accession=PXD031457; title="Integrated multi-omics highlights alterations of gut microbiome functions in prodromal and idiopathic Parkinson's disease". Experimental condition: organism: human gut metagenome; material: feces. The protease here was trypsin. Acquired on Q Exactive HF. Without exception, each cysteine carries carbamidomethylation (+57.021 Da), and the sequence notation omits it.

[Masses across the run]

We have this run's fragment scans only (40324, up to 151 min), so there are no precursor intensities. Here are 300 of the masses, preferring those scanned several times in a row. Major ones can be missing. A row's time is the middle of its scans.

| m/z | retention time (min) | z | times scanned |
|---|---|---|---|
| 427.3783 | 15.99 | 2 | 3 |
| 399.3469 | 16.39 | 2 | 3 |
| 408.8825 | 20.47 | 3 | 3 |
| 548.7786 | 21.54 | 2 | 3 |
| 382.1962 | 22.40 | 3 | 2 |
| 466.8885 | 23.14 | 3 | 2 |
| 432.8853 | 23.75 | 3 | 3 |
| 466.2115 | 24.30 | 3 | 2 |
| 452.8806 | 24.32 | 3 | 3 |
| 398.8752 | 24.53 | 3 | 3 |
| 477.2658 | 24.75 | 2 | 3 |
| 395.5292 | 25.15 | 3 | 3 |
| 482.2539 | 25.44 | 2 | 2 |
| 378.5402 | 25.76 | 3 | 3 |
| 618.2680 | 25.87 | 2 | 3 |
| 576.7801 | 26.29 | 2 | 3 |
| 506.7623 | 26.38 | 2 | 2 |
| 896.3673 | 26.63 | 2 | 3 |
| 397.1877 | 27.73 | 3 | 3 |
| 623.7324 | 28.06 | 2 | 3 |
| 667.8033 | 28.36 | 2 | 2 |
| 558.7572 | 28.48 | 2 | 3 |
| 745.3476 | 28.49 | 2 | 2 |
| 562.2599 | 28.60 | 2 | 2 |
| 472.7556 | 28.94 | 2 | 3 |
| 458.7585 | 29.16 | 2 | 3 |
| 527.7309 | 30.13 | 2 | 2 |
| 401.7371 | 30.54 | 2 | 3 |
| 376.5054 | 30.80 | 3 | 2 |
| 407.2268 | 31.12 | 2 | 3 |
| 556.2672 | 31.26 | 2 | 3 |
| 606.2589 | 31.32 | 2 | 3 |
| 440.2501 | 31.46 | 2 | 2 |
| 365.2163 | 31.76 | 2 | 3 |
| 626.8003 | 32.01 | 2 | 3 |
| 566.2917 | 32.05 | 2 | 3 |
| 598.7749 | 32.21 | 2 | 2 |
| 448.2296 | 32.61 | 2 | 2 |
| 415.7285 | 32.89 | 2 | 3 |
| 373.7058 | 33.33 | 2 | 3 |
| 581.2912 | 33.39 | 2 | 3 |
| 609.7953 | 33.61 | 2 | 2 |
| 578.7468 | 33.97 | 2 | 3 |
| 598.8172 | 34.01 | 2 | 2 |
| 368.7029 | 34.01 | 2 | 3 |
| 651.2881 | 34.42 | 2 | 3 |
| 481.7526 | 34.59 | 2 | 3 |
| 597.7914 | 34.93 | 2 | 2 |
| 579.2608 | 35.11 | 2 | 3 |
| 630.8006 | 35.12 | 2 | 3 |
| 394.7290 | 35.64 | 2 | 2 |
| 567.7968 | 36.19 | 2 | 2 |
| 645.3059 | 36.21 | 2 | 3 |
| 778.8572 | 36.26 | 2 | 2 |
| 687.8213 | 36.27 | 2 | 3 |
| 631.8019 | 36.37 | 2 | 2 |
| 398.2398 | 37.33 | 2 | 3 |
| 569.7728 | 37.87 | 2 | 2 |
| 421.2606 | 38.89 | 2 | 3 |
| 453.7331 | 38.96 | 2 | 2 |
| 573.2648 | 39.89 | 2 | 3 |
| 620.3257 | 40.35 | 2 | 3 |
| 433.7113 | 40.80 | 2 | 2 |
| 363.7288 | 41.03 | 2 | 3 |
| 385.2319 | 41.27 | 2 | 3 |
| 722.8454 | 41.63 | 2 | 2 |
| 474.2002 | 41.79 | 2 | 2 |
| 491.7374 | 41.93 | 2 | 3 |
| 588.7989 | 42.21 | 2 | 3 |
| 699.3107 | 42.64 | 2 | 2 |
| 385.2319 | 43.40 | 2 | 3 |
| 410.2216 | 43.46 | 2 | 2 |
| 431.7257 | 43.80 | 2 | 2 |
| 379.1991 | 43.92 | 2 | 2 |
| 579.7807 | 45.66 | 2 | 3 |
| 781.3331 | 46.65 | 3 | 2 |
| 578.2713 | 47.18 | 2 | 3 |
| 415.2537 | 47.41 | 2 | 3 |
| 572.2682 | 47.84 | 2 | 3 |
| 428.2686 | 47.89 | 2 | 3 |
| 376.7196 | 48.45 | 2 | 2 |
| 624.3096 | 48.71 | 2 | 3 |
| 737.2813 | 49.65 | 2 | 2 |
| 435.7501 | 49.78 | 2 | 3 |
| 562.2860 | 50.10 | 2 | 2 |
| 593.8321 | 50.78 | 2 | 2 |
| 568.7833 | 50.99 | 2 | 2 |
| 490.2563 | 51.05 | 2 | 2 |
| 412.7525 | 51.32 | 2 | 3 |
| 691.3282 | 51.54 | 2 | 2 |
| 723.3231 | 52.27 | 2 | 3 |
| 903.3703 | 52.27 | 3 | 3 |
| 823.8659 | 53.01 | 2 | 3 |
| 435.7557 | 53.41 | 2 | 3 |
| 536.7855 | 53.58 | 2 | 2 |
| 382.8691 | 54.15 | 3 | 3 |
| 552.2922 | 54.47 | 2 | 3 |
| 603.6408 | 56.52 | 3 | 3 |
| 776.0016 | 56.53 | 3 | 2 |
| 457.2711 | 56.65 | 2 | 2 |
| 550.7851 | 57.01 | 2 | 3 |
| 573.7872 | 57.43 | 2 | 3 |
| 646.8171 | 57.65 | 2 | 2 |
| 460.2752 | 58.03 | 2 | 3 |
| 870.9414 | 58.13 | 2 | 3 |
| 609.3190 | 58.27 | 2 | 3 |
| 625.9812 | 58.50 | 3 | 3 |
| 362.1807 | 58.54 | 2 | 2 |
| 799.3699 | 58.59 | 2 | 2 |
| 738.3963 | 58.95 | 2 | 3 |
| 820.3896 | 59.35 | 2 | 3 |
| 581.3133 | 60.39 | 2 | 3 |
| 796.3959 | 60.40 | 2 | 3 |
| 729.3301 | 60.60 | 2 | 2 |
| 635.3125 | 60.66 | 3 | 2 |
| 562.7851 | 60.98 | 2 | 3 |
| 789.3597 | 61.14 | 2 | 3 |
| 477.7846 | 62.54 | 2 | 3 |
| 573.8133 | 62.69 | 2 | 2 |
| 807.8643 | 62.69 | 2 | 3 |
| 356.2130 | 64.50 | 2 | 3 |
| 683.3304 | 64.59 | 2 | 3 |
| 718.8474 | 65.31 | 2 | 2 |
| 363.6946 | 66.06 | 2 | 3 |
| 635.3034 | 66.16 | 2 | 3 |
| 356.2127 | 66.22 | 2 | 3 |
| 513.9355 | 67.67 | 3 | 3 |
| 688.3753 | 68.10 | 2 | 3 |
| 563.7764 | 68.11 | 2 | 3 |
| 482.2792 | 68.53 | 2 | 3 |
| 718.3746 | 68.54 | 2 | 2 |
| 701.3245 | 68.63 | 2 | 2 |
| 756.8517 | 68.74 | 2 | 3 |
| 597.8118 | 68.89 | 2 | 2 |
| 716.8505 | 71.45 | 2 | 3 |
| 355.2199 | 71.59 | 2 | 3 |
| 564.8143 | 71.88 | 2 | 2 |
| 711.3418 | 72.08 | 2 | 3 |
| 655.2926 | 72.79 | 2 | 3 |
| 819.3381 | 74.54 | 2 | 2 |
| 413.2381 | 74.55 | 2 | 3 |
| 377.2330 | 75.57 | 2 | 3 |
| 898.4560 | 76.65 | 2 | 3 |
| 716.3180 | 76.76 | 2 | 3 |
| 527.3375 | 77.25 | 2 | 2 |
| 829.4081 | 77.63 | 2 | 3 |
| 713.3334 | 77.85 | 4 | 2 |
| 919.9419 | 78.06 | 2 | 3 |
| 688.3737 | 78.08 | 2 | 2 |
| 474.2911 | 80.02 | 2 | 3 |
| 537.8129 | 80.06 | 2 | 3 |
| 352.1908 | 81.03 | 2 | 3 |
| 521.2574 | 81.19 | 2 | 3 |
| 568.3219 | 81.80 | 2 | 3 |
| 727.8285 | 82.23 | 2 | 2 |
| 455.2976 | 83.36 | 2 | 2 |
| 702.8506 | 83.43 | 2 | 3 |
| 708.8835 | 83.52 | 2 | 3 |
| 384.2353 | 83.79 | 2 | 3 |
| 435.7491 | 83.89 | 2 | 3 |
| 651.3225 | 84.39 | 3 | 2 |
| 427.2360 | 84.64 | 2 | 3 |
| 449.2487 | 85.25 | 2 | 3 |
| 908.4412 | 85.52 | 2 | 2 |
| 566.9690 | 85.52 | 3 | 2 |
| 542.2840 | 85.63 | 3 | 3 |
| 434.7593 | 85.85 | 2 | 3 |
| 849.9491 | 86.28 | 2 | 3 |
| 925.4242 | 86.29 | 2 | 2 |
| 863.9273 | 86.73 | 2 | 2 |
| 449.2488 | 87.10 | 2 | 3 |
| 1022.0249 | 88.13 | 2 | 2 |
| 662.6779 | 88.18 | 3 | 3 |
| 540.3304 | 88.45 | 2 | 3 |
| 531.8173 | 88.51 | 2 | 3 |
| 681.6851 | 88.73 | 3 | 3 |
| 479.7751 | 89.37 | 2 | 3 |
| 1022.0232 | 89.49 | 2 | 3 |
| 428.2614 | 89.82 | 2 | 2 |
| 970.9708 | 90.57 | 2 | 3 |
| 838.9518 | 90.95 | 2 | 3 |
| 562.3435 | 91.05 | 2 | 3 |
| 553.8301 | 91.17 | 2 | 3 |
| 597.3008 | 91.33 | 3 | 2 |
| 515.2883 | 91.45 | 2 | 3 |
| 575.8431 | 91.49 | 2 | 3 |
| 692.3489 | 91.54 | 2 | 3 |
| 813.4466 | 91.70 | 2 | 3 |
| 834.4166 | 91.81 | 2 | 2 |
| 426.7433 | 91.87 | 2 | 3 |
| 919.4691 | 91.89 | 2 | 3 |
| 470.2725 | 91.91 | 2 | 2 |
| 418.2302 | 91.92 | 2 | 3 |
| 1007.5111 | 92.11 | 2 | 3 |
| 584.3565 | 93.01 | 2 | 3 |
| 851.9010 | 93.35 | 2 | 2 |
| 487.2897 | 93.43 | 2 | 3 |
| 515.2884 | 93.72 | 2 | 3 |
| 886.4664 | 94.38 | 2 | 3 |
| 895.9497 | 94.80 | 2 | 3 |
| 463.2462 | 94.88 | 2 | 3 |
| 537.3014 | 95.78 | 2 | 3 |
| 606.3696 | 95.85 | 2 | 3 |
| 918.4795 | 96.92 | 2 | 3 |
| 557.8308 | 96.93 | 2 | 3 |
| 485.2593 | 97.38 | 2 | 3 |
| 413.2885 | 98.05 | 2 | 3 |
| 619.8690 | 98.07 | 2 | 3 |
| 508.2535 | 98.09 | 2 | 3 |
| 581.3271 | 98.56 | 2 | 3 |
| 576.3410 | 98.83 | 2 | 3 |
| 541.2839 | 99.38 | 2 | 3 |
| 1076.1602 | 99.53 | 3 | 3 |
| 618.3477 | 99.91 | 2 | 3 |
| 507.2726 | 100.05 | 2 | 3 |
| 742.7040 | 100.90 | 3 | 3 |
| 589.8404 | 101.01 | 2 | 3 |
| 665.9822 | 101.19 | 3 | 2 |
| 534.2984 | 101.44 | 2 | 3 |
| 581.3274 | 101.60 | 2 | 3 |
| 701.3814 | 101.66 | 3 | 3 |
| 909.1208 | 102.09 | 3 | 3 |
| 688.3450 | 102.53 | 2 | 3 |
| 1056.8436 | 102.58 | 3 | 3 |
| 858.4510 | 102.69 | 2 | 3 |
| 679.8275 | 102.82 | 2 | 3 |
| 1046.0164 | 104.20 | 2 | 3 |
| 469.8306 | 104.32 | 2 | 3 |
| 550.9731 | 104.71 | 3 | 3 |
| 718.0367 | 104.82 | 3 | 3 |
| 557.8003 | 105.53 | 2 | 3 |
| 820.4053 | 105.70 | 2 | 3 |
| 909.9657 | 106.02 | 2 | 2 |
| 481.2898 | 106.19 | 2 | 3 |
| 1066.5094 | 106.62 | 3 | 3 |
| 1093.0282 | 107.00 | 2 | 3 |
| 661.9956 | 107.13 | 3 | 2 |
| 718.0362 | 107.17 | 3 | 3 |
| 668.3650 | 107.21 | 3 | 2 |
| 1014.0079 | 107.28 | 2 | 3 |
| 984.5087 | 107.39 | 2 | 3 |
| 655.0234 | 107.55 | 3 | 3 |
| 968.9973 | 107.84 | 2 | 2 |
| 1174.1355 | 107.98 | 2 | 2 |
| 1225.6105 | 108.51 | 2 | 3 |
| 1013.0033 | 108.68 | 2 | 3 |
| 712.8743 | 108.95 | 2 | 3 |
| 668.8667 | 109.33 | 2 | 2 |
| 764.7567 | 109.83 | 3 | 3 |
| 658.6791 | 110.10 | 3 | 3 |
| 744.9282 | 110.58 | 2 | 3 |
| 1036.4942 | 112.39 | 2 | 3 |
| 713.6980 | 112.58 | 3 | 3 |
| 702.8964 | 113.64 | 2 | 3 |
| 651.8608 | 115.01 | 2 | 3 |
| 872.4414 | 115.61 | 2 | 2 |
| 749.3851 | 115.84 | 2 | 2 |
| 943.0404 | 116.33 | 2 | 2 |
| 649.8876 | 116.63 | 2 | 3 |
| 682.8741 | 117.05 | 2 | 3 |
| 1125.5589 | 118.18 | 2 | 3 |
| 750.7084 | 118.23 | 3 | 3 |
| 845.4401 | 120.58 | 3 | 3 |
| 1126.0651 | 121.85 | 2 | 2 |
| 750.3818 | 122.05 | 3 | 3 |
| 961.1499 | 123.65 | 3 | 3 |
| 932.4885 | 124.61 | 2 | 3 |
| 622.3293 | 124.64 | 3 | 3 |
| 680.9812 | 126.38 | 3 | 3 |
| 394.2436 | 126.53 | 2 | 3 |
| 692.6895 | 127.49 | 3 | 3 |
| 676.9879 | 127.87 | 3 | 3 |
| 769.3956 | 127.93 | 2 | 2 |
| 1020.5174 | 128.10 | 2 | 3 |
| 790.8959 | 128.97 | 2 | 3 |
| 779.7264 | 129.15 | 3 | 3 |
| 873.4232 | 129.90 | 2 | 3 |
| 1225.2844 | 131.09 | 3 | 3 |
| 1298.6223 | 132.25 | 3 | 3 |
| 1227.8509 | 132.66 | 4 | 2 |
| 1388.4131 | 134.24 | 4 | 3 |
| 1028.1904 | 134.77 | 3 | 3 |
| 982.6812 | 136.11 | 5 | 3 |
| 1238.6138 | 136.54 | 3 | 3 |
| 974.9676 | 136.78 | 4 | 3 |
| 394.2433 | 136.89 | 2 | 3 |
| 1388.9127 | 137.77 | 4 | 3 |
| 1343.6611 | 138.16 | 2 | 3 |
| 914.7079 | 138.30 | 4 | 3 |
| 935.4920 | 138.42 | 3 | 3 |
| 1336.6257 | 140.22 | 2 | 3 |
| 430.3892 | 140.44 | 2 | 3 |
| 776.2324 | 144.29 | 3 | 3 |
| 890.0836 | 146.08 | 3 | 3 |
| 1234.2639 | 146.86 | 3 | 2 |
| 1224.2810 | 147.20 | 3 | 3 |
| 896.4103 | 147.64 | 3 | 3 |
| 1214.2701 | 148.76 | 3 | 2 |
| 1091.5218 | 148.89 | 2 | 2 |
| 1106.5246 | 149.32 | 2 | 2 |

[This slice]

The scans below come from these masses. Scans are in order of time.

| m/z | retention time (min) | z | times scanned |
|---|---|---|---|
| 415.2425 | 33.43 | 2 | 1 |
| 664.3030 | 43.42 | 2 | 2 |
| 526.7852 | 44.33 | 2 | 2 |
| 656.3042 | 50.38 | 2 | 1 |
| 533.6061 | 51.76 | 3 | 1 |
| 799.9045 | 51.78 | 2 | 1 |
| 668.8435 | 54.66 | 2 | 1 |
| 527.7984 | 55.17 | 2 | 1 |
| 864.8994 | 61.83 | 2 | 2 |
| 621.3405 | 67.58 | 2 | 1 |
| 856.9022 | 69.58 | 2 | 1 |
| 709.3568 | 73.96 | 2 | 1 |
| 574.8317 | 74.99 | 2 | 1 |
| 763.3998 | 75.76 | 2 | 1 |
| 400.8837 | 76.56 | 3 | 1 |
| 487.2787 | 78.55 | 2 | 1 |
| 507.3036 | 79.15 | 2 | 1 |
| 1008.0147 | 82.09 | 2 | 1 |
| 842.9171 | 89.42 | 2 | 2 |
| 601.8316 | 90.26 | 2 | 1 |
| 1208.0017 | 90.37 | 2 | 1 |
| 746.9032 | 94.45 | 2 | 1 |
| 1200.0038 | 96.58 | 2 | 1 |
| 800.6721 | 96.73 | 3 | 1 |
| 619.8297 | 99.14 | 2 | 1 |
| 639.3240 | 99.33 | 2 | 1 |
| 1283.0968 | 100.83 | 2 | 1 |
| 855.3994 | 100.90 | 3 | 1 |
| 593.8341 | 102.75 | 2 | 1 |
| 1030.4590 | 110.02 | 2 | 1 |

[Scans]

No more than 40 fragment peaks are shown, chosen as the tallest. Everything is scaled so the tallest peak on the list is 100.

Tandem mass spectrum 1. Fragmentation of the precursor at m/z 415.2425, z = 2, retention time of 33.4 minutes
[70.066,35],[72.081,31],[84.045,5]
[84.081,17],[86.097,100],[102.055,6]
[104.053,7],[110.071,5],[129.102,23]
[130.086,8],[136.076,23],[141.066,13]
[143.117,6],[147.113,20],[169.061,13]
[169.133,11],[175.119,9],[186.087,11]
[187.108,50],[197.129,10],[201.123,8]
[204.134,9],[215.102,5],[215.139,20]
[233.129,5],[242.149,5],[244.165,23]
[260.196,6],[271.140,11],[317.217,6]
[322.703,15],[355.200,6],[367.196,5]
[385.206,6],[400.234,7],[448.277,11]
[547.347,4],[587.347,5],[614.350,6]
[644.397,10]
Possible sequences: {"LEGAAAIGK": "very likely, 90%"}
Fragment ions: 147.11 (y1), 204.13 (y2), 317.22 (y3), 587.35 (y7), 129.10 (y1-H2O), 130.09 (y1-NH3), 187.11 (y2-NH3), 215.14 (a2), 242.15 (internal AIG), 271.14 (internal GAAA), 84.05 (imm. E-H2O), 84.08 (imm. K-NH3), 86.10 (imm. L/I), 102.06 (imm. E)

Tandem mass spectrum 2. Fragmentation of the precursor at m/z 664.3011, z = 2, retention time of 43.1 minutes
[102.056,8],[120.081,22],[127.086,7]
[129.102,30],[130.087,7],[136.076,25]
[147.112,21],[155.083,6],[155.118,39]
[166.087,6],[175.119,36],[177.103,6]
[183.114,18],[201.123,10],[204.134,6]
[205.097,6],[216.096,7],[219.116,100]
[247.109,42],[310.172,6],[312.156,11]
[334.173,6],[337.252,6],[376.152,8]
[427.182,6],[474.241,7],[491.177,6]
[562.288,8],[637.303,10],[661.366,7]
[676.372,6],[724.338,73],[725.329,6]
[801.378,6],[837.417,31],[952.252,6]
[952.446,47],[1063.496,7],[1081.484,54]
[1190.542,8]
Possible sequences: {"M[+15.9949]VEDISYNNAR": "near certain, 99%"}
Fragment ions: 175.12 (y1), 474.24 (y4), 637.30 (y5), 724.34 (y6), 837.42 (y7), 952.45 (y8), 1081.48 (y9), 247.11 (b2), 376.15 (b3), 491.18 (b4), 183.11 (b2-CH4SO), 312.16 (b3-CH4SO), 427.18 (b4-CH4SO), 219.12 (a2), 201.12 (internal IS), 102.06 (imm. E), 136.08 (imm. Y), 725.33 (y6 isotope)

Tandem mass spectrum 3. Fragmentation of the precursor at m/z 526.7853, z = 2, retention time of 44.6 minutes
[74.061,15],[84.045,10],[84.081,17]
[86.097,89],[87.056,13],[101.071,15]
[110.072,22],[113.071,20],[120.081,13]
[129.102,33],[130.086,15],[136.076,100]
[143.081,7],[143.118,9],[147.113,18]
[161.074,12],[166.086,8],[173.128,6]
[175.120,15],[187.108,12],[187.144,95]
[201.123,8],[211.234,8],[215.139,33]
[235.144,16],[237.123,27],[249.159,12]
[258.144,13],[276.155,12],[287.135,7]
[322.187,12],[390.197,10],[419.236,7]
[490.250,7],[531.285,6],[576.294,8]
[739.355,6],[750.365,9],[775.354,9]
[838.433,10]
Possible sequences: {"TIVYSVNEK": "near certain, 99%"}
Fragment ions: 147.11 (y1), 276.16 (y2), 390.20 (y3), 576.29 (y5), 739.36 (y6), 838.43 (y7), 215.14 (b2), 129.10 (y1-H2O), 130.09 (y1-NH3), 258.14 (y2-H2O), 74.06 (a1), 187.14 (a2), 187.11 (internal SV), 84.05 (imm. E-H2O), 84.08 (imm. K-NH3), 86.10 (imm. L/I), 87.06 (imm. N), 136.08 (imm. Y)

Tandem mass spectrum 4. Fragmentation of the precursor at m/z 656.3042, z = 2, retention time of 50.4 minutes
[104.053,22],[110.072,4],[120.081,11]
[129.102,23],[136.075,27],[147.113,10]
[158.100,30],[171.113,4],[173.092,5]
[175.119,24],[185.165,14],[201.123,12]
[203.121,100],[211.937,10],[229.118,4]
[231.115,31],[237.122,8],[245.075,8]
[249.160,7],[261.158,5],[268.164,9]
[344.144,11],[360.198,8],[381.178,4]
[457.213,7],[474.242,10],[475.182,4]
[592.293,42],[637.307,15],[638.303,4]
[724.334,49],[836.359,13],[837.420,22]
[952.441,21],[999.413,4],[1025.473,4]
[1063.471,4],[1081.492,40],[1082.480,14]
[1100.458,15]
Against scan 2, this peptide measures about 15.99 Da lighter. Shared peaks include that scan's y1, y4, y5, y6, y7 and y9. Moved by the same mass: that scan's b2 to 231.12, b4 to 475.18.
Possible sequences: {"MVEDISYNNAR": "near certain, 99%"}
Fragment ions: 175.12 (y1), 360.20 (y3), 474.24 (y4), 637.31 (y5), 724.33 (y6), 837.42 (y7), 1081.49 (y9), 231.12 (b2), 475.18 (b4), 457.21 (y4-NH3), 1063.47 (y9-H2O), 203.12 (a2), 201.12 (internal IS), 229.12 (internal VE), 245.08 (internal ED), 344.14 (internal VED), 104.05 (imm. M), 136.08 (imm. Y), 638.30 (y5 isotope), 1082.48 (y9 isotope)

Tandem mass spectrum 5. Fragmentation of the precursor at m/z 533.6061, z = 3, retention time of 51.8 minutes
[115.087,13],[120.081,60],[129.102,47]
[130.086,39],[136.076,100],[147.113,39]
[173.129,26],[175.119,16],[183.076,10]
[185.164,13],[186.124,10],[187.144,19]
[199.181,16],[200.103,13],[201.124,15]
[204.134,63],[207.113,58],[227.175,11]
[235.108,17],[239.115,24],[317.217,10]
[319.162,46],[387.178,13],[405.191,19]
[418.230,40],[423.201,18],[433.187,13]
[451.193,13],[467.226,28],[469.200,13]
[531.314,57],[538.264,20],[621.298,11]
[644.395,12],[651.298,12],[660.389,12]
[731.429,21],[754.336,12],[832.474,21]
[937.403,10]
Possible sequences: {"HTVEATDNSIIVDGK": "near certain, 99%"}
Fragment ions: 147.11 (y1), 204.13 (y2), 319.16 (y3), 418.23 (y4), 531.31 (y5), 644.40 (y6), 731.43 (y7), 239.12 (b2), 467.23 (b4), 538.26 (b5), 754.34 (b7), 129.10 (y1-H2O), 130.09 (y1-NH3), 186.12 (y2-H2O), 621.30 (b6-H2O), 937.40 (b9-H2O), 469.20 (b9-H2O^2), 173.13 (internal TV-CO), 199.18 (internal II-CO), 201.12 (internal TV), 227.18 (internal II)

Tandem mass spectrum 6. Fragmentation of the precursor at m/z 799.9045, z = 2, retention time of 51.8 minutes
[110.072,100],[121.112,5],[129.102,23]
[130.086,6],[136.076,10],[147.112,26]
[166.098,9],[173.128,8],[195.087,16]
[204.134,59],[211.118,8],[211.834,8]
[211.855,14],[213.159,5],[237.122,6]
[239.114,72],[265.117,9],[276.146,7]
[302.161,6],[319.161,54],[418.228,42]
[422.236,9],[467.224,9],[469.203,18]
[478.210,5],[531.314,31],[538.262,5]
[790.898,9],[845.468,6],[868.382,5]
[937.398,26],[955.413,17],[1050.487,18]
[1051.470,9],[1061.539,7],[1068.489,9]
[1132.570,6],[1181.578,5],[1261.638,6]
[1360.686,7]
The same neutral mass as scan 5, at another charge and at about the same time. Recurring here: scan 5's b2, b4, b5, y1, y2, y3, y4 and y5.
Possible sequences: {"HTVEATDNSIIVDGK": "near certain, 99%"}
Fragment ions: 147.11 (y1), 204.13 (y2), 319.16 (y3), 418.23 (y4), 531.31 (y5), 845.47 (y8), 1061.54 (y10), 1132.57 (y11), 1261.64 (y12), 1360.69 (y13), 239.11 (b2), 467.22 (b4), 538.26 (b5), 868.38 (b8), 955.41 (b9), 478.21 (b9^2), 1068.49 (b10), 1181.58 (b11), 129.10 (y1-H2O), 130.09 (y1-NH3), 937.40 (b9-H2O), 469.20 (b9-H2O^2), 1050.49 (b10-H2O), 1051.47 (b10-NH3), 211.12 (a2), 790.90 (parent-H2O^2), 213.16 (internal IV), 110.07 (imm. H)

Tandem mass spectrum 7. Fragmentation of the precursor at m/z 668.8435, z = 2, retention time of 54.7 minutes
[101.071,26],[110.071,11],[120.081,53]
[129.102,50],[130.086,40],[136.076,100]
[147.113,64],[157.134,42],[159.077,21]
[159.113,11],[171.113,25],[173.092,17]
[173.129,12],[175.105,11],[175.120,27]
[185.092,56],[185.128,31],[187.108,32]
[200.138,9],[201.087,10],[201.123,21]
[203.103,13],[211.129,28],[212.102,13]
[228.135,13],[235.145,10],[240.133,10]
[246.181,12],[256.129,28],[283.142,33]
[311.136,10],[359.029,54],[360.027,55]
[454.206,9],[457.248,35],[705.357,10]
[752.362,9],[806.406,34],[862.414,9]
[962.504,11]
Possible sequences: {"TTATGVTAADAMVK": "very likely, 90%"}
Fragment ions: 147.11 (y1), 246.18 (y2), 705.36 (y7), 806.41 (y8), 962.50 (y10), 203.10 (b2), 129.10 (y1-H2O), 130.09 (y1-NH3), 185.09 (b2-H2O), 256.13 (b3-H2O), 175.11 (a2)

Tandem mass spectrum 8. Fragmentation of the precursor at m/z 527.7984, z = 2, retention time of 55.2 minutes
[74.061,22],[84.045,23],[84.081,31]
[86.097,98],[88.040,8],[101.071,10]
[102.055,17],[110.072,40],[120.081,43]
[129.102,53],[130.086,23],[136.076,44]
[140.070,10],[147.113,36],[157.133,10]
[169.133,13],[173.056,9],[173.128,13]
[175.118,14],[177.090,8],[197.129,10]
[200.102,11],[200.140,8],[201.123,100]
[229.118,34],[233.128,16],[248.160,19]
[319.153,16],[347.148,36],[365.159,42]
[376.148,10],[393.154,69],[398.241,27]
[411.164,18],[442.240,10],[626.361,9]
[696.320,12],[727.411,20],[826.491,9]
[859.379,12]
Possible sequences: {"DIVTALHSAK": "near certain, 99%"}
Fragment ions: 147.11 (y1), 442.24 (y4), 626.36 (y6), 727.41 (y7), 229.12 (b2), 129.10 (y1-H2O), 130.09 (y1-NH3), 200.14 (y2-H2O), 88.04 (a1), 201.12 (a2), 74.06 (imm. T), 84.08 (imm. K-NH3), 86.10 (imm. L/I), 110.07 (imm. H)

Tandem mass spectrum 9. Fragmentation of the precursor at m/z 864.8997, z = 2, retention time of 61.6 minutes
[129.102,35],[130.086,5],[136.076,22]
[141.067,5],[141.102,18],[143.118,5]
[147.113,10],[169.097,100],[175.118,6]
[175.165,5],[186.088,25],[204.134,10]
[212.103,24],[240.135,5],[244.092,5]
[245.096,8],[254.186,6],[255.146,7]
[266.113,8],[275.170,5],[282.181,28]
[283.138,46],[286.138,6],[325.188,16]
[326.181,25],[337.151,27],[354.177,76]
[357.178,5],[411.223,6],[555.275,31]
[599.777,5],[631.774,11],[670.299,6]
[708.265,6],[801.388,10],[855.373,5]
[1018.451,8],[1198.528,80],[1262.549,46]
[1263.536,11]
Possible sequences: {"ANPAIPM[+15.9949]YNADGSYTK": "near certain, 99%"}
Fragment ions: 147.11 (y1), 411.22 (y3), 555.28 (y5), 670.30 (y6), 855.37 (y8), 1018.45 (y9), 1262.55 (y11), 631.77 (y11^2), 186.09 (b2), 283.14 (b3), 354.18 (b4), 129.10 (y1-H2O), 130.09 (y1-NH3), 1198.53 (y11-CH4SO), 599.78 (y11-CH4SO^2), 266.11 (b3-NH3), 337.15 (b4-NH3), 255.15 (a3), 326.18 (a4), 141.10 (internal PA-CO), 169.10 (internal PA), 212.10 (internal NP), 244.09 (internal ADG), 245.10 (internal PM[+15.9949]), 282.18 (internal PAI), 708.27 (internal PM[+15.9949]YNAD), 136.08 (imm. Y), 1263.54 (y11 isotope)

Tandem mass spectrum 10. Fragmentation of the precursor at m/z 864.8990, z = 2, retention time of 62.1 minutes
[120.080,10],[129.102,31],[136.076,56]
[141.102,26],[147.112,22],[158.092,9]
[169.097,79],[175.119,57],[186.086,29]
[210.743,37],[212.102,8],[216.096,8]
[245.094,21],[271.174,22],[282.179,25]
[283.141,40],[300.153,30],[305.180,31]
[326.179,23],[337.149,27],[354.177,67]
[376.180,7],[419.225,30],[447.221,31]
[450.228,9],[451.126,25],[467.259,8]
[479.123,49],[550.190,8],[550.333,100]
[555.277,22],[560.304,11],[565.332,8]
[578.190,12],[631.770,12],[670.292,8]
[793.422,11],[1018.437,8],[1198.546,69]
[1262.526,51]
Same precursor as scan 9. Recurring here: scan 9's b3, b4, y1, y5, y6, y9, y11 and y11^2.
Possible sequences: {"ANPAIPM[+15.9949]YNADGSYTK": "near certain, 99%"}
Fragment ions: 147.11 (y1), 555.28 (y5), 670.29 (y6), 1018.44 (y9), 1262.53 (y11), 631.77 (y11^2), 186.09 (b2), 283.14 (b3), 354.18 (b4), 467.26 (b5), 129.10 (y1-H2O), 1198.55 (y11-CH4SO), 337.15 (b4-NH3), 450.23 (b5-NH3), 158.09 (a2), 326.18 (a4), 282.18 (internal PAI), 136.08 (imm. Y)

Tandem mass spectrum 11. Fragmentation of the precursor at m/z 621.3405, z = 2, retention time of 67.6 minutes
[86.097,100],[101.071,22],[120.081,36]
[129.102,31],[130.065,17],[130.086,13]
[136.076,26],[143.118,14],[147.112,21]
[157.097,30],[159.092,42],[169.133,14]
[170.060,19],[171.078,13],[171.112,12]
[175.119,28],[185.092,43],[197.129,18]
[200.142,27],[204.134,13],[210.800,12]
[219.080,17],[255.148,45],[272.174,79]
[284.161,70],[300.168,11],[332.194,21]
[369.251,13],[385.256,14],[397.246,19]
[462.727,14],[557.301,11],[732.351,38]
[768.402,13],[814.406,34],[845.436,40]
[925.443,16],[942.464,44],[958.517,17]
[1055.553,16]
Possible sequences: {"SPVILGVS[+27.9949]EGAGK": "very likely, 85%"}
Fragment ions: 147.11 (y1), 204.13 (y2), 332.19 (y4), 732.35 (y8), 845.44 (y9), 958.52 (y10), 185.09 (b2), 284.16 (b3), 397.25 (b4), 129.10 (y1-H2O), 130.09 (y1-NH3), 157.10 (a2), 369.25 (a4), 86.10 (imm. L/I)

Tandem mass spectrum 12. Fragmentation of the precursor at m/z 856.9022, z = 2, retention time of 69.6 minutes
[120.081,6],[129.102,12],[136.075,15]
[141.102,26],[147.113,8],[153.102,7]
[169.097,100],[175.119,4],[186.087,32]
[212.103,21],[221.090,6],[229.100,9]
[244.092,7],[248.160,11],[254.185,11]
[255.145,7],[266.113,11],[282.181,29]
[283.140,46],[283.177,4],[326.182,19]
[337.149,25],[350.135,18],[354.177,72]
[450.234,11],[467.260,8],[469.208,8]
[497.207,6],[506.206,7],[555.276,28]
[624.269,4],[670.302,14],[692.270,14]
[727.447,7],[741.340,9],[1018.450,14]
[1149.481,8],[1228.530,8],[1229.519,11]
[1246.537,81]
Against scan 10, the neutral mass is about 15.99 Da lighter. Recurring here: that scan's b2, b3, b4, b5, y1, y5, y6 and y9. Moved by the same mass: scan 10's y11 to 1246.54.
Possible sequences: {"ANPAIPMYNADGSYTK": "near certain, 99%"}
Fragment ions: 147.11 (y1), 248.16 (y2), 555.28 (y5), 670.30 (y6), 741.34 (y7), 1018.45 (y9), 1149.48 (y10), 1246.54 (y11), 186.09 (b2), 283.14 (b3), 354.18 (b4), 467.26 (b5), 129.10 (y1-H2O), 1228.53 (y11-H2O), 1229.52 (y11-NH3), 266.11 (b3-NH3), 337.15 (b4-NH3), 450.23 (b5-NH3), 255.15 (a3), 326.18 (a4), 141.10 (internal PA-CO), 169.10 (internal PA), 212.10 (internal NP), 229.10 (internal PM), 244.09 (internal ADG), 282.18 (internal PAI), 506.21 (internal PMYN), 692.27 (internal PMYNAD), 136.08 (imm. Y)

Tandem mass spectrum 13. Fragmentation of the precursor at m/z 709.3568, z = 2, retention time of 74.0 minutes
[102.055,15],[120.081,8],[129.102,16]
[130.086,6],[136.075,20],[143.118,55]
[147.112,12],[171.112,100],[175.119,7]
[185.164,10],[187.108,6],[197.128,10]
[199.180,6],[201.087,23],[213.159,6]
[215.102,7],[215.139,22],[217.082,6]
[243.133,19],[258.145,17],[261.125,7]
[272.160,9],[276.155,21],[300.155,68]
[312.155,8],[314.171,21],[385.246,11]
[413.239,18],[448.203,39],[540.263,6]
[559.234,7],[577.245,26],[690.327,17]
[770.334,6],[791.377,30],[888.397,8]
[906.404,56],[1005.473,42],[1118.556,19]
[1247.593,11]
Possible sequences: {"VAELVDTLEGDEK": "near certain, 99%"}
Fragment ions: 147.11 (y1), 276.16 (y2), 448.20 (y4), 577.25 (y5), 690.33 (y6), 791.38 (y7), 906.40 (y8), 1005.47 (y9), 1118.56 (y10), 1247.59 (y11), 171.11 (b2), 300.16 (b3), 413.24 (b4), 129.10 (y1-H2O), 130.09 (y1-NH3), 258.15 (y2-H2O), 559.23 (y5-H2O), 888.40 (y8-H2O), 143.12 (a2), 272.16 (a3), 385.25 (a4), 185.16 (internal LV-CO), 187.11 (internal VD-CO), 197.13 (internal TL-H2O), 201.09 (internal AE), 213.16 (internal LV), 215.10 (internal VD), 215.14 (internal TL), 217.08 (internal DT), 243.13 (internal EL), 314.17 (internal AEL), 102.06 (imm. E)

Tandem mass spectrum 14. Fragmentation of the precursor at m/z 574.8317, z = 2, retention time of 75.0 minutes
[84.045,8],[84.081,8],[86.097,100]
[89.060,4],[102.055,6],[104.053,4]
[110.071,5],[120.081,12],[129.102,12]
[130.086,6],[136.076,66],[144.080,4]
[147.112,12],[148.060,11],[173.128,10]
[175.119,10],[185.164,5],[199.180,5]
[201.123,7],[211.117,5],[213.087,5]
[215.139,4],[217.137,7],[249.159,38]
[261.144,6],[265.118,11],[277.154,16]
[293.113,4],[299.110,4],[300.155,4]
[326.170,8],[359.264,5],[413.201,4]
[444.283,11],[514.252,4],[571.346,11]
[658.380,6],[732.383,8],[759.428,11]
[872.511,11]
Possible sequences: {"IYITSPDLVK": "near certain, 99%"}
Fragment ions: 147.11 (y1), 359.26 (y3), 571.35 (y5), 658.38 (y6), 759.43 (y7), 872.51 (y8), 277.15 (b2), 129.10 (y1-H2O), 130.09 (y1-NH3), 249.16 (a2), 213.09 (internal PD), 215.14 (internal IT), 326.17 (internal PDL), 413.20 (internal SPDL), 84.08 (imm. K-NH3), 86.10 (imm. L/I), 136.08 (imm. Y)

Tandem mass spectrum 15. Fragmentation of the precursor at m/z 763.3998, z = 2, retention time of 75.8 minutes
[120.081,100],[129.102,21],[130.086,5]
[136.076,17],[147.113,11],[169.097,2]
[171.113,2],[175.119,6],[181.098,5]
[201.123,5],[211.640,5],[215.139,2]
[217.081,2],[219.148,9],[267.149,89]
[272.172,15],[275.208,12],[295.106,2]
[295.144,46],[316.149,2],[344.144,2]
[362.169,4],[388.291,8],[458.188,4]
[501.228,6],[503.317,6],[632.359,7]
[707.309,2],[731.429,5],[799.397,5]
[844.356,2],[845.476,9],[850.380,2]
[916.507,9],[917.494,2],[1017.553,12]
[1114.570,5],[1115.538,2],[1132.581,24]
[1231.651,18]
Possible sequences: {"FFVDTANVEDIKK": "near certain, 99%"}
Fragment ions: 147.11 (y1), 275.21 (y2), 388.29 (y3), 503.32 (y4), 632.36 (y5), 731.43 (y6), 845.48 (y7), 916.51 (y8), 1017.55 (y9), 1132.58 (y10), 1231.65 (y11), 295.14 (b2), 129.10 (y1-H2O), 130.09 (y1-NH3), 1114.57 (y10-H2O), 267.15 (a2), 217.08 (internal DT), 316.15 (internal VDT), 344.14 (internal VED), 362.17 (internal FVD), 458.19 (internal NVED), 120.08 (imm. F)

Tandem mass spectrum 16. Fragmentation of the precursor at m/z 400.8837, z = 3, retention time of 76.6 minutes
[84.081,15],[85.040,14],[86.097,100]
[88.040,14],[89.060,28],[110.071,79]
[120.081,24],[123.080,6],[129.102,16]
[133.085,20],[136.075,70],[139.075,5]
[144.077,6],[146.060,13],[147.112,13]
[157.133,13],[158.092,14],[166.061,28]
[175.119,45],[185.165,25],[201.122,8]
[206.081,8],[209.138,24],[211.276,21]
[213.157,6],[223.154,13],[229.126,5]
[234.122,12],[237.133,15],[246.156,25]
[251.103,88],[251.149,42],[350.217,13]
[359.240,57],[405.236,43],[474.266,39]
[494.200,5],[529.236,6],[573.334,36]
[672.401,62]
Possible sequences: {"DYIHVVDLAR": "near certain, 99%"}
Fragment ions: 175.12 (y1), 246.16 (y2), 359.24 (y3), 474.27 (y4), 573.33 (y5), 672.40 (y6), 405.24 (y7^2), 529.24 (b4), 158.09 (y1-NH3), 229.13 (y2-NH3), 88.04 (a1), 251.10 (a2), 209.14 (internal HV-CO), 223.15 (internal IH-CO), 237.13 (internal HV), 251.15 (internal IH), 350.22 (internal IHV), 86.10 (imm. L/I), 110.07 (imm. H), 136.08 (imm. Y)

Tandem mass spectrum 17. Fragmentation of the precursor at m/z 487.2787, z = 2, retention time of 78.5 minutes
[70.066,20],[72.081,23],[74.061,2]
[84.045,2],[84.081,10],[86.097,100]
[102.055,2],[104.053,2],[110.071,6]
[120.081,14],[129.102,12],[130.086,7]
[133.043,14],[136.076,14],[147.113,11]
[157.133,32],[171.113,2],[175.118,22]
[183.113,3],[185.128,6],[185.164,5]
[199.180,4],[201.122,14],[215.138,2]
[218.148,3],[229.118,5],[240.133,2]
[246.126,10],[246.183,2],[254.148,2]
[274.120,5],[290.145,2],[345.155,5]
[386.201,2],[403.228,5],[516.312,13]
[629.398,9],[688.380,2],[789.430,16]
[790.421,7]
Possible sequences: {"AICLLIDR": "near certain, 99%"}
Fragment ions: 175.12 (y1), 290.15 (y2), 403.23 (y3), 516.31 (y4), 629.40 (y5), 789.43 (y6), 185.13 (b2), 345.16 (b3), 386.20 (y3-NH3), 157.13 (a2), 201.12 (internal ID-CO), 229.12 (internal ID), 246.13 (internal IC-CO), 274.12 (internal IC), 86.10 (imm. L/I), 133.04 (imm. C(cam)), 790.42 (y6 isotope)

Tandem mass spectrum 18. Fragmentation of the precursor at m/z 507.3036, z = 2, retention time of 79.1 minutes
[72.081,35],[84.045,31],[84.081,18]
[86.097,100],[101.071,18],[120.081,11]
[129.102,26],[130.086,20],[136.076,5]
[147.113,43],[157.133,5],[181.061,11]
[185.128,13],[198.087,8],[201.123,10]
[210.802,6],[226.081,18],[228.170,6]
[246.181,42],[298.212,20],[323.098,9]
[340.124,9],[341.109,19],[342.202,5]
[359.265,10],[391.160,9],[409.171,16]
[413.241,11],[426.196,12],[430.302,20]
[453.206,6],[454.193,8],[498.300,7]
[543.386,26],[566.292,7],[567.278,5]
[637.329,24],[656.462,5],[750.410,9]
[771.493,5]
Possible sequences: {"QNDILAIVK": "near certain, 99%"}
Fragment ions: 147.11 (y1), 246.18 (y2), 359.27 (y3), 430.30 (y4), 543.39 (y5), 656.46 (y6), 771.49 (y7), 129.10 (y1-H2O), 130.09 (y1-NH3), 228.17 (y2-H2O), 226.08 (b2-NH3), 340.12 (b3-H2O), 341.11 (b3-NH3), 453.21 (b4-H2O), 454.19 (b4-NH3), 566.29 (b5-H2O), 567.28 (b5-NH3), 637.33 (b6-H2O), 750.41 (b7-H2O), 101.07 (a1), 498.30 (parent-H2O^2), 157.13 (internal LA-CO), 185.13 (internal LA), 298.21 (internal ILA), 342.20 (internal DIL), 413.24 (internal DILA), 72.08 (imm. V), 84.05 (imm. Q-NH3), 84.08 (imm. K-NH3), 86.10 (imm. L/I)

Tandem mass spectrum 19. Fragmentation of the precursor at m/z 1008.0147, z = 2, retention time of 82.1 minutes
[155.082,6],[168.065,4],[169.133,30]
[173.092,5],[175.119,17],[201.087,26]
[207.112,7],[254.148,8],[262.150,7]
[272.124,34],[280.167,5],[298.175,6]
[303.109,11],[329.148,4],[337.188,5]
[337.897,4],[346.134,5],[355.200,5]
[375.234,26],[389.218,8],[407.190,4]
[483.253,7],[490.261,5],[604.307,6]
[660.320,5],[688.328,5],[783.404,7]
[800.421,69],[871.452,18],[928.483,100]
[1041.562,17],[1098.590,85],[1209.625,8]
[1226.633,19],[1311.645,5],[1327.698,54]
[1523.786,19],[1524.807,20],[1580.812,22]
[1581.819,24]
Possible sequences: {"AEAYGPVTQGIGAPVNDLSR": "near certain, 99%"}
Fragment ions: 175.12 (y1), 262.15 (y2), 375.23 (y3), 490.26 (y4), 604.31 (y5), 800.42 (y7), 871.45 (y8), 928.48 (y9), 1041.56 (y10), 1098.59 (y11), 1226.63 (y12), 1327.70 (y13), 1580.81 (y16), 201.09 (b2), 272.12 (b3), 688.33 (b7), 783.40 (y7-NH3), 1209.63 (y12-NH3), 173.09 (a2), 155.08 (internal GP), 254.15 (internal GPV), 280.17 (internal PVT-H2O), 298.18 (internal PVT), 329.15 (internal VND), 355.20 (internal GPVT), 483.25 (internal PVTQG), 1581.82 (y16 isotope)

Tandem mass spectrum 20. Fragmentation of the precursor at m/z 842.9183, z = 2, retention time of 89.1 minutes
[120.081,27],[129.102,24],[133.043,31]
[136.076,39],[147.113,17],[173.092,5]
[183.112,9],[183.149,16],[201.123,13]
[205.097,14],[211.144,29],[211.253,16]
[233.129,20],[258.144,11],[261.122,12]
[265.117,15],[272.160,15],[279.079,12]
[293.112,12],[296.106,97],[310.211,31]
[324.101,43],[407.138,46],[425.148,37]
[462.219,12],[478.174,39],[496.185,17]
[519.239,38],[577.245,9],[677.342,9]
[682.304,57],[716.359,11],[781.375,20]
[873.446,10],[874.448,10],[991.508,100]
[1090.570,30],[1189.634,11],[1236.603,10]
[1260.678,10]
Possible sequences: {"CYTAVVPLVYGGET[+27.9949]K": "very likely, 90%"}
Fragment ions: 147.11 (y1), 462.22 (y4), 519.24 (y5), 682.30 (y6), 781.38 (y7), 991.51 (y9), 1090.57 (y10), 1189.63 (y11), 1260.68 (y12), 324.10 (b2), 425.15 (b3), 496.19 (b4), 129.10 (y1-H2O), 258.14 (y2-H2O), 407.14 (b3-H2O), 478.17 (b4-H2O), 577.25 (b5-H2O), 133.04 (a1), 296.11 (a2), 173.09 (internal TA), 183.15 (internal PL-CO), 211.14 (internal PL), 265.12 (internal YT), 272.16 (internal TAV), 310.21 (internal VPL), 136.08 (imm. Y)

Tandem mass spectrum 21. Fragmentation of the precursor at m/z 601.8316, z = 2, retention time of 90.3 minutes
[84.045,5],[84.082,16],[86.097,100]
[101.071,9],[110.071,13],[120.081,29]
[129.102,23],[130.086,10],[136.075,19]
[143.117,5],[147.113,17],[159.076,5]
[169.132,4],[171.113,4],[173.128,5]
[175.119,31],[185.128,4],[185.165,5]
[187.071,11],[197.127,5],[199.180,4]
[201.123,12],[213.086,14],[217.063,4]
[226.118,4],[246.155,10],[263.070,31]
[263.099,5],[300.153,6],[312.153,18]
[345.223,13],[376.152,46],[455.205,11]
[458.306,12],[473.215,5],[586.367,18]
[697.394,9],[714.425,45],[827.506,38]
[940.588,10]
Possible sequences: {"M[+15.9949]DLLQQIVAR": "near certain, 99%"}
Fragment ions: 175.12 (y1), 246.16 (y2), 345.22 (y3), 458.31 (y4), 586.37 (y5), 714.43 (y6), 827.51 (y7), 940.59 (y8), 263.07 (b2), 376.15 (b3), 697.39 (y6-NH3), 312.15 (b3-CH4SO), 143.12 (internal VA-CO), 171.11 (internal VA), 84.05 (imm. Q-NH3), 86.10 (imm. L/I), 101.07 (imm. Q)

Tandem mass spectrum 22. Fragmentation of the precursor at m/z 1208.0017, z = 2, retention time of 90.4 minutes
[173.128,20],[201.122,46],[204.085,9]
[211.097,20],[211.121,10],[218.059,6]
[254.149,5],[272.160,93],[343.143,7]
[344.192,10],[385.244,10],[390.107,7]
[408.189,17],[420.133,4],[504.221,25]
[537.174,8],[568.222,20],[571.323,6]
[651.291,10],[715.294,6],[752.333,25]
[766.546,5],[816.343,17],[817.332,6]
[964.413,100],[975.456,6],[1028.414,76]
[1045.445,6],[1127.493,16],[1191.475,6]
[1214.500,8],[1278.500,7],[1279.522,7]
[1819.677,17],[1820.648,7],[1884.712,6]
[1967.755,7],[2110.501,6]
Possible sequences: {"TVALFGCGDSESYPDTFCGGM[+15.9949]K": "very likely, 90%"}
Fragment ions: 408.19 (y4), 568.22 (y5), 715.29 (y6), 816.34 (y7), 1028.41 (y9), 1191.48 (y10), 1278.50 (y11), 201.12 (b2), 272.16 (b3), 385.24 (b4), 344.19 (y4-CH4SO), 504.22 (y5-CH4SO), 651.29 (y6-CH4SO), 752.33 (y7-CH4SO), 964.41 (y9-CH4SO), 1127.49 (y10-CH4SO), 1214.50 (y11-CH4SO), 1819.68 (y17-CH4SO), 254.15 (b3-H2O), 571.32 (b6-H2O), 173.13 (a2), 218.06 (internal GC), 390.11 (internal GCGD), 1279.52 (y11 isotope)

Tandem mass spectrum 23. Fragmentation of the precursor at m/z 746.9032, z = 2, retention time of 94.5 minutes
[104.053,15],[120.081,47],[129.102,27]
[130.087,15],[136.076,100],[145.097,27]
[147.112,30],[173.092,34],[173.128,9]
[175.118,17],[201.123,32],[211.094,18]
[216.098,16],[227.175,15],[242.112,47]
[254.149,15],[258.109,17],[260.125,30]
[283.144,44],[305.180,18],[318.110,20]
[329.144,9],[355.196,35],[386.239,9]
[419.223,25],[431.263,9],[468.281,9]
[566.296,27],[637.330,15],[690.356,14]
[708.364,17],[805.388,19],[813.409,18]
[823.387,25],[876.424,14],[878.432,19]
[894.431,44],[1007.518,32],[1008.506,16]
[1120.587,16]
Possible sequences: {"TASLLLADAAFNTGK": "near certain, 99%"}
Fragment ions: 147.11 (y1), 305.18 (y3), 419.22 (y4), 566.30 (y5), 637.33 (y6), 708.36 (y7), 823.39 (y8), 894.43 (y9), 1007.52 (y10), 1120.59 (y11), 173.09 (b2), 260.13 (b3), 129.10 (y1-H2O), 130.09 (y1-NH3), 690.36 (y7-H2O), 805.39 (y8-H2O), 876.42 (y9-H2O), 242.11 (b3-H2O), 355.20 (b4-H2O), 468.28 (b5-H2O), 145.10 (a2), 173.13 (internal SL-CO), 201.12 (internal SL), 216.10 (internal NT), 227.18 (internal LL), 258.11 (internal ADA), 329.14 (internal ADAA), 120.08 (imm. F), 1008.51 (y10 isotope)

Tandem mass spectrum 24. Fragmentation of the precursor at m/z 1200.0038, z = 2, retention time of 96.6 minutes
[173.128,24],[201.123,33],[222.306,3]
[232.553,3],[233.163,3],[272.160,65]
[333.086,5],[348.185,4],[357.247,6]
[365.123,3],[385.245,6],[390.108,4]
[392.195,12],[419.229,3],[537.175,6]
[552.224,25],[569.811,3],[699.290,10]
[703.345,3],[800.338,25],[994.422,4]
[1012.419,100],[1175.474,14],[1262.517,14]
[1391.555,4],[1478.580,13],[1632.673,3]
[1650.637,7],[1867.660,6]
Relative to scan 22, the neutral mass is about 16.00 Da lighter. Shared peaks include scan 22's b2, b3 and b4. Shifted by that mass: scan 22's y4 to 392.20, y5 to 552.22, y6 to 699.29, y7 to 800.34, y9 to 1012.42.
Possible sequences: {"TVALFGCGDSESYPDTFCGGMK": "near certain, 99%"}
Fragment ions: 392.20 (y4), 552.22 (y5), 699.29 (y6), 800.34 (y7), 1012.42 (y9), 1175.47 (y10), 1262.52 (y11), 1391.56 (y12), 1478.58 (y13), 1650.64 (y15), 1867.66 (y17), 201.12 (b2), 272.16 (b3), 385.25 (b4), 994.42 (y9-H2O), 173.13 (a2), 357.25 (a4), 333.09 (internal CGD), 365.12 (internal FGC), 390.11 (internal GCGD)

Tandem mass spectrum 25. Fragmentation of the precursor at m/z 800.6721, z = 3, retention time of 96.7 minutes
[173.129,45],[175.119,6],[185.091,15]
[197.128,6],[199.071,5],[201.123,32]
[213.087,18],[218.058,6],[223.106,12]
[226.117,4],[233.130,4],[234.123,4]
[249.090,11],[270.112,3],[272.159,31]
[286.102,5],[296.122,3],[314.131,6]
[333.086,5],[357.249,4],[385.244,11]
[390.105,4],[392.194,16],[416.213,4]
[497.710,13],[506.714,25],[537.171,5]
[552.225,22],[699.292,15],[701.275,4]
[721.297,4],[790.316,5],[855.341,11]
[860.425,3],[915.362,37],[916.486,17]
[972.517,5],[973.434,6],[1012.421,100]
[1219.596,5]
Possible sequences: {"TVALFGCGDSESYPDTFCGGMK isolated at M+1": "very likely, 90%"}
Fragment ions: 392.19 (y4), 552.23 (y5), 699.29 (y6), 915.36 (y8), 1012.42 (y9), 506.71 (y9^2), 201.12 (b2), 272.16 (b3), 385.24 (b4), 497.71 (y9-H2O^2), 173.13 (a2), 357.25 (a4), 185.09 (internal PD-CO), 213.09 (internal PD), 218.06 (internal GC), 296.12 (internal PDT-H2O), 314.13 (internal PDT), 333.09 (internal CGD), 390.11 (internal GCGD)

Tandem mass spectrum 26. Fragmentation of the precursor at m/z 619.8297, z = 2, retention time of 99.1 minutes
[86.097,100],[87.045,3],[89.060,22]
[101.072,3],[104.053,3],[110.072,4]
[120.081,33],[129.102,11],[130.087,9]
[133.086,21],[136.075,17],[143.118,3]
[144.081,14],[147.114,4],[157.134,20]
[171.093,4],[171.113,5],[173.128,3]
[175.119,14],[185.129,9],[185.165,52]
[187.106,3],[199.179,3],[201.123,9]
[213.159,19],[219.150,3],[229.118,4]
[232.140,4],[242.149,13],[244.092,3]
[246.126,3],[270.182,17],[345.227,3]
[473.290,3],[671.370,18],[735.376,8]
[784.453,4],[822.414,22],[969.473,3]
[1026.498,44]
Possible sequences: {"VLGFSDFQIGR": "near certain, 99%"}
Fragment ions: 175.12 (y1), 232.14 (y2), 345.23 (y3), 473.29 (y4), 735.38 (y6), 822.41 (y7), 969.47 (y8), 1026.50 (y9), 213.16 (b2), 270.18 (b3), 185.17 (a2), 143.12 (internal LG-CO), 171.11 (internal LG), 242.15 (internal QI), 86.10 (imm. L/I), 101.07 (imm. Q), 120.08 (imm. F)

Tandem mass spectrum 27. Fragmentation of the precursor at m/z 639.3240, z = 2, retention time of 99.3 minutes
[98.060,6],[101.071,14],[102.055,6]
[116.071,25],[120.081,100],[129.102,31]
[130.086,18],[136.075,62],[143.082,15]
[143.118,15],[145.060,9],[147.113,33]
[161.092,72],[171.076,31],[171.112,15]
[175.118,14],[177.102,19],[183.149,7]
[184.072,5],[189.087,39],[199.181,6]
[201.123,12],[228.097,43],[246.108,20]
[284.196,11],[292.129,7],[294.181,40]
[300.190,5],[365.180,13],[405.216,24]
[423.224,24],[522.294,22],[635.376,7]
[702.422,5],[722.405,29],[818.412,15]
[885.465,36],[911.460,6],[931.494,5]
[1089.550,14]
Possible sequences: {"TSGFYSLVEFK": "near certain, 99%"}
Fragment ions: 147.11 (y1), 294.18 (y2), 423.22 (y3), 522.29 (y4), 635.38 (y5), 722.41 (y6), 885.47 (y7), 189.09 (b2), 246.11 (b3), 129.10 (y1-H2O), 130.09 (y1-NH3), 405.22 (y3-H2O), 171.08 (b2-H2O), 228.10 (b3-H2O), 161.09 (a2), 145.06 (internal SG), 201.12 (internal SL), 292.13 (internal SGF), 300.19 (internal SLV), 102.06 (imm. E), 120.08 (imm. F), 136.08 (imm. Y)

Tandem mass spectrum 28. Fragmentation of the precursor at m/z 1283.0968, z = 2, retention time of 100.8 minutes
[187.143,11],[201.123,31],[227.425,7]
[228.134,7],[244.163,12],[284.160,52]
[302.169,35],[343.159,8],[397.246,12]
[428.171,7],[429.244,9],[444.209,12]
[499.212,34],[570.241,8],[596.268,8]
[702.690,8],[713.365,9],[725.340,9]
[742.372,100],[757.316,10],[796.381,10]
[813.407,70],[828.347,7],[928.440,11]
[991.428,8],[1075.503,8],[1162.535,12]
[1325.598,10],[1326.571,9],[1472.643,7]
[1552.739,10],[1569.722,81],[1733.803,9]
Possible sequences: {"TVTIGGDSTYPFYSFDAPSENAPK isolated at M+1": "near certain, 99%"}
Fragment ions: 244.16 (y2), 429.24 (y4), 742.37 (y7), 813.41 (y8), 928.44 (y9), 1075.50 (y10), 1162.54 (y11), 1325.60 (y12), 1569.72 (y14), 201.12 (b2), 302.17 (b3), 725.34 (y7-NH3), 796.38 (y8-NH3), 284.16 (b3-H2O), 397.25 (b4-H2O), 228.13 (internal IGG), 343.16 (internal IGGD), 428.17 (internal PSEN), 499.21 (internal PSENA), 596.27 (internal PSENAP), 757.32 (internal PFYSFD)

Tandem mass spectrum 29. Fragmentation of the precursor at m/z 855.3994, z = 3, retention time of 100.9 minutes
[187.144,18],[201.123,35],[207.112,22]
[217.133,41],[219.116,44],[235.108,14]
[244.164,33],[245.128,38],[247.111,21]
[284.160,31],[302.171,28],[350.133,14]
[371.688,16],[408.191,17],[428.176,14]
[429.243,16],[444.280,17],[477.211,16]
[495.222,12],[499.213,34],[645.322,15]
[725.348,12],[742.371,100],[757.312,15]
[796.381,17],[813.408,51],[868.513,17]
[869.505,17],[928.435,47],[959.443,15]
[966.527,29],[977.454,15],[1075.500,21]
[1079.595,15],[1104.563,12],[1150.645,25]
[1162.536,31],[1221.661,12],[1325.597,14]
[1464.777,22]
Possible sequences: {"TVTIGGDSTYPFYSFDAPSENAPK": "very likely, 90%"}
Fragment ions: 244.16 (y2), 429.24 (y4), 645.32 (y6), 742.37 (y7), 371.69 (y7^2), 813.41 (y8), 928.44 (y9), 1075.50 (y10), 1162.54 (y11), 1325.60 (y12), 201.12 (b2), 302.17 (b3), 725.35 (y7-NH3), 796.38 (y8-NH3), 284.16 (b3-H2O), 977.45 (b10-H2O), 207.11 (internal SF-CO), 217.13 (internal PF-CO), 235.11 (internal SF), 245.13 (internal PF), 350.13 (internal SFD), 408.19 (internal YPF), 428.18 (internal PSEN), 495.22 (internal PFYS), 499.21 (internal PSENA), 757.31 (internal PFYSFD)

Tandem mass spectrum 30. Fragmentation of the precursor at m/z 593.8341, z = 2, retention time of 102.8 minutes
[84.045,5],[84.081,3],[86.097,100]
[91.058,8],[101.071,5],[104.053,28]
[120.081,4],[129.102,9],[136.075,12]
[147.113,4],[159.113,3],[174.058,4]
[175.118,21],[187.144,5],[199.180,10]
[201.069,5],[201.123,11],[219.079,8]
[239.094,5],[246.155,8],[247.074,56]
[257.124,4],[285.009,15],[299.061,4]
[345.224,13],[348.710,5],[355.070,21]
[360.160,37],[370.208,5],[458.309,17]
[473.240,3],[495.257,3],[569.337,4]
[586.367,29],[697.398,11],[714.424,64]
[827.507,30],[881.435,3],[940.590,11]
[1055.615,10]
Relative to scan 21, this peptide measures about 15.99 Da lighter. Recurring here: scan 21's y1, y2, y3, y4, y5, y6, y7 and y8. Moved by the same mass: scan 21's b2 to 247.07, b3 to 360.16.
Possible sequences: {"MDLLQQIVAR": "near certain, 99%"}
Fragment ions: 175.12 (y1), 246.16 (y2), 345.22 (y3), 458.31 (y4), 586.37 (y5), 714.42 (y6), 827.51 (y7), 940.59 (y8), 1055.62 (y9), 247.07 (b2), 360.16 (b3), 473.24 (b4), 569.34 (y5-NH3), 697.40 (y6-NH3), 219.08 (a2), 257.12 (internal QQ), 370.21 (internal LQQ), 84.05 (imm. Q-NH3), 86.10 (imm. L/I), 101.07 (imm. Q), 104.05 (imm. M)

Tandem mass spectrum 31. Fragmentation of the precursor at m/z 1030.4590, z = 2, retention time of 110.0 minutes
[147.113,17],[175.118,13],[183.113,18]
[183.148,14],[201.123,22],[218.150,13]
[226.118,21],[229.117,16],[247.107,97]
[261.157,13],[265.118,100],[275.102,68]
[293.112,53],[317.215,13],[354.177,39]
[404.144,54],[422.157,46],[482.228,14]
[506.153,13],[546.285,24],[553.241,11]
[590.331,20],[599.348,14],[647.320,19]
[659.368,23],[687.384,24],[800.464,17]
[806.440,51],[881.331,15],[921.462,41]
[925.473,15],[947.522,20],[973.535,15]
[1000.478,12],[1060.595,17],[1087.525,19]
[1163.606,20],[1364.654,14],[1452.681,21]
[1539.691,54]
Possible sequences: {"EYEVSCEELDFLNDVAK": "near certain, 99%"}
Fragment ions: 147.11 (y1), 218.15 (y2), 317.22 (y3), 546.29 (y5), 659.37 (y6), 806.44 (y7), 921.46 (y8), 1163.61 (y10), 1452.68 (y12), 1539.69 (y13), 293.11 (b2), 422.16 (b3), 201.12 (y2-NH3), 275.10 (b2-H2O), 404.14 (b3-H2O), 265.12 (a2), 229.12 (internal EV), 261.16 (internal FL), 506.15 (internal SCEE)

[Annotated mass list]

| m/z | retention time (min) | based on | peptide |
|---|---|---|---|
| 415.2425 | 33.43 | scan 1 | LEGAAAIGK |
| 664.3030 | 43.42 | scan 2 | M[+15.9949]VEDISYNNAR |
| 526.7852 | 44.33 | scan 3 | TIVYSVNEK |
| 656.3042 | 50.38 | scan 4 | MVEDISYNNAR |
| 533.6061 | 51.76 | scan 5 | HTVEATDNSIIVDGK |
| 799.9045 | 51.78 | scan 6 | HTVEATDNSIIVDGK |
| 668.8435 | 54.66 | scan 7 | TTATGVTAADAMVK |
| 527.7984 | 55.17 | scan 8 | DIVTALHSAK |
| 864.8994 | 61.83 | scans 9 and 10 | ANPAIPM[+15.9949]YNADGSYTK |
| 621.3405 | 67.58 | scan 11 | SPVILGVS[+27.9949]EGAGK |
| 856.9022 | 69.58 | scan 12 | ANPAIPMYNADGSYTK |
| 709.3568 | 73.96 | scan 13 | VAELVDTLEGDEK |
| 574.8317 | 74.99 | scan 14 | IYITSPDLVK |
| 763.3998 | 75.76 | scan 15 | FFVDTANVEDIKK |
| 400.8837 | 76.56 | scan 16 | DYIHVVDLAR |
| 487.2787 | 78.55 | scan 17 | AICLLIDR |
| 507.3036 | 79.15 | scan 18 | QNDILAIVK |
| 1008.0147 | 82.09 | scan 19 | AEAYGPVTQGIGAPVNDLSR |
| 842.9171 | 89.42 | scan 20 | CYTAVVPLVYGGET[+27.9949]K |
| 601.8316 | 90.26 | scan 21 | M[+15.9949]DLLQQIVAR |
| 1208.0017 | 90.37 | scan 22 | TVALFGCGDSESYPDTFCGGM[+15.9949]K |
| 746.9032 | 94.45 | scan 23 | TASLLLADAAFNTGK |
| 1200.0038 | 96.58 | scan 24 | TVALFGCGDSESYPDTFCGGMK |
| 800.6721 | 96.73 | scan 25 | TVALFGCGDSESYPDTFCGGMK isolated at M+1 |
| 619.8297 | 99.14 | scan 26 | VLGFSDFQIGR |
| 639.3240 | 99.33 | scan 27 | TSGFYSLVEFK |
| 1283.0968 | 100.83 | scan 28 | TVTIGGDSTYPFYSFDAPSENAPK isolated at M+1 |
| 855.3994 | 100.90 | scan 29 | TVTIGGDSTYPFYSFDAPSENAPK |
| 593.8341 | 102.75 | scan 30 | MDLLQQIVAR |
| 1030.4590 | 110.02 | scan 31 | EYEVSCEELDFLNDVAK |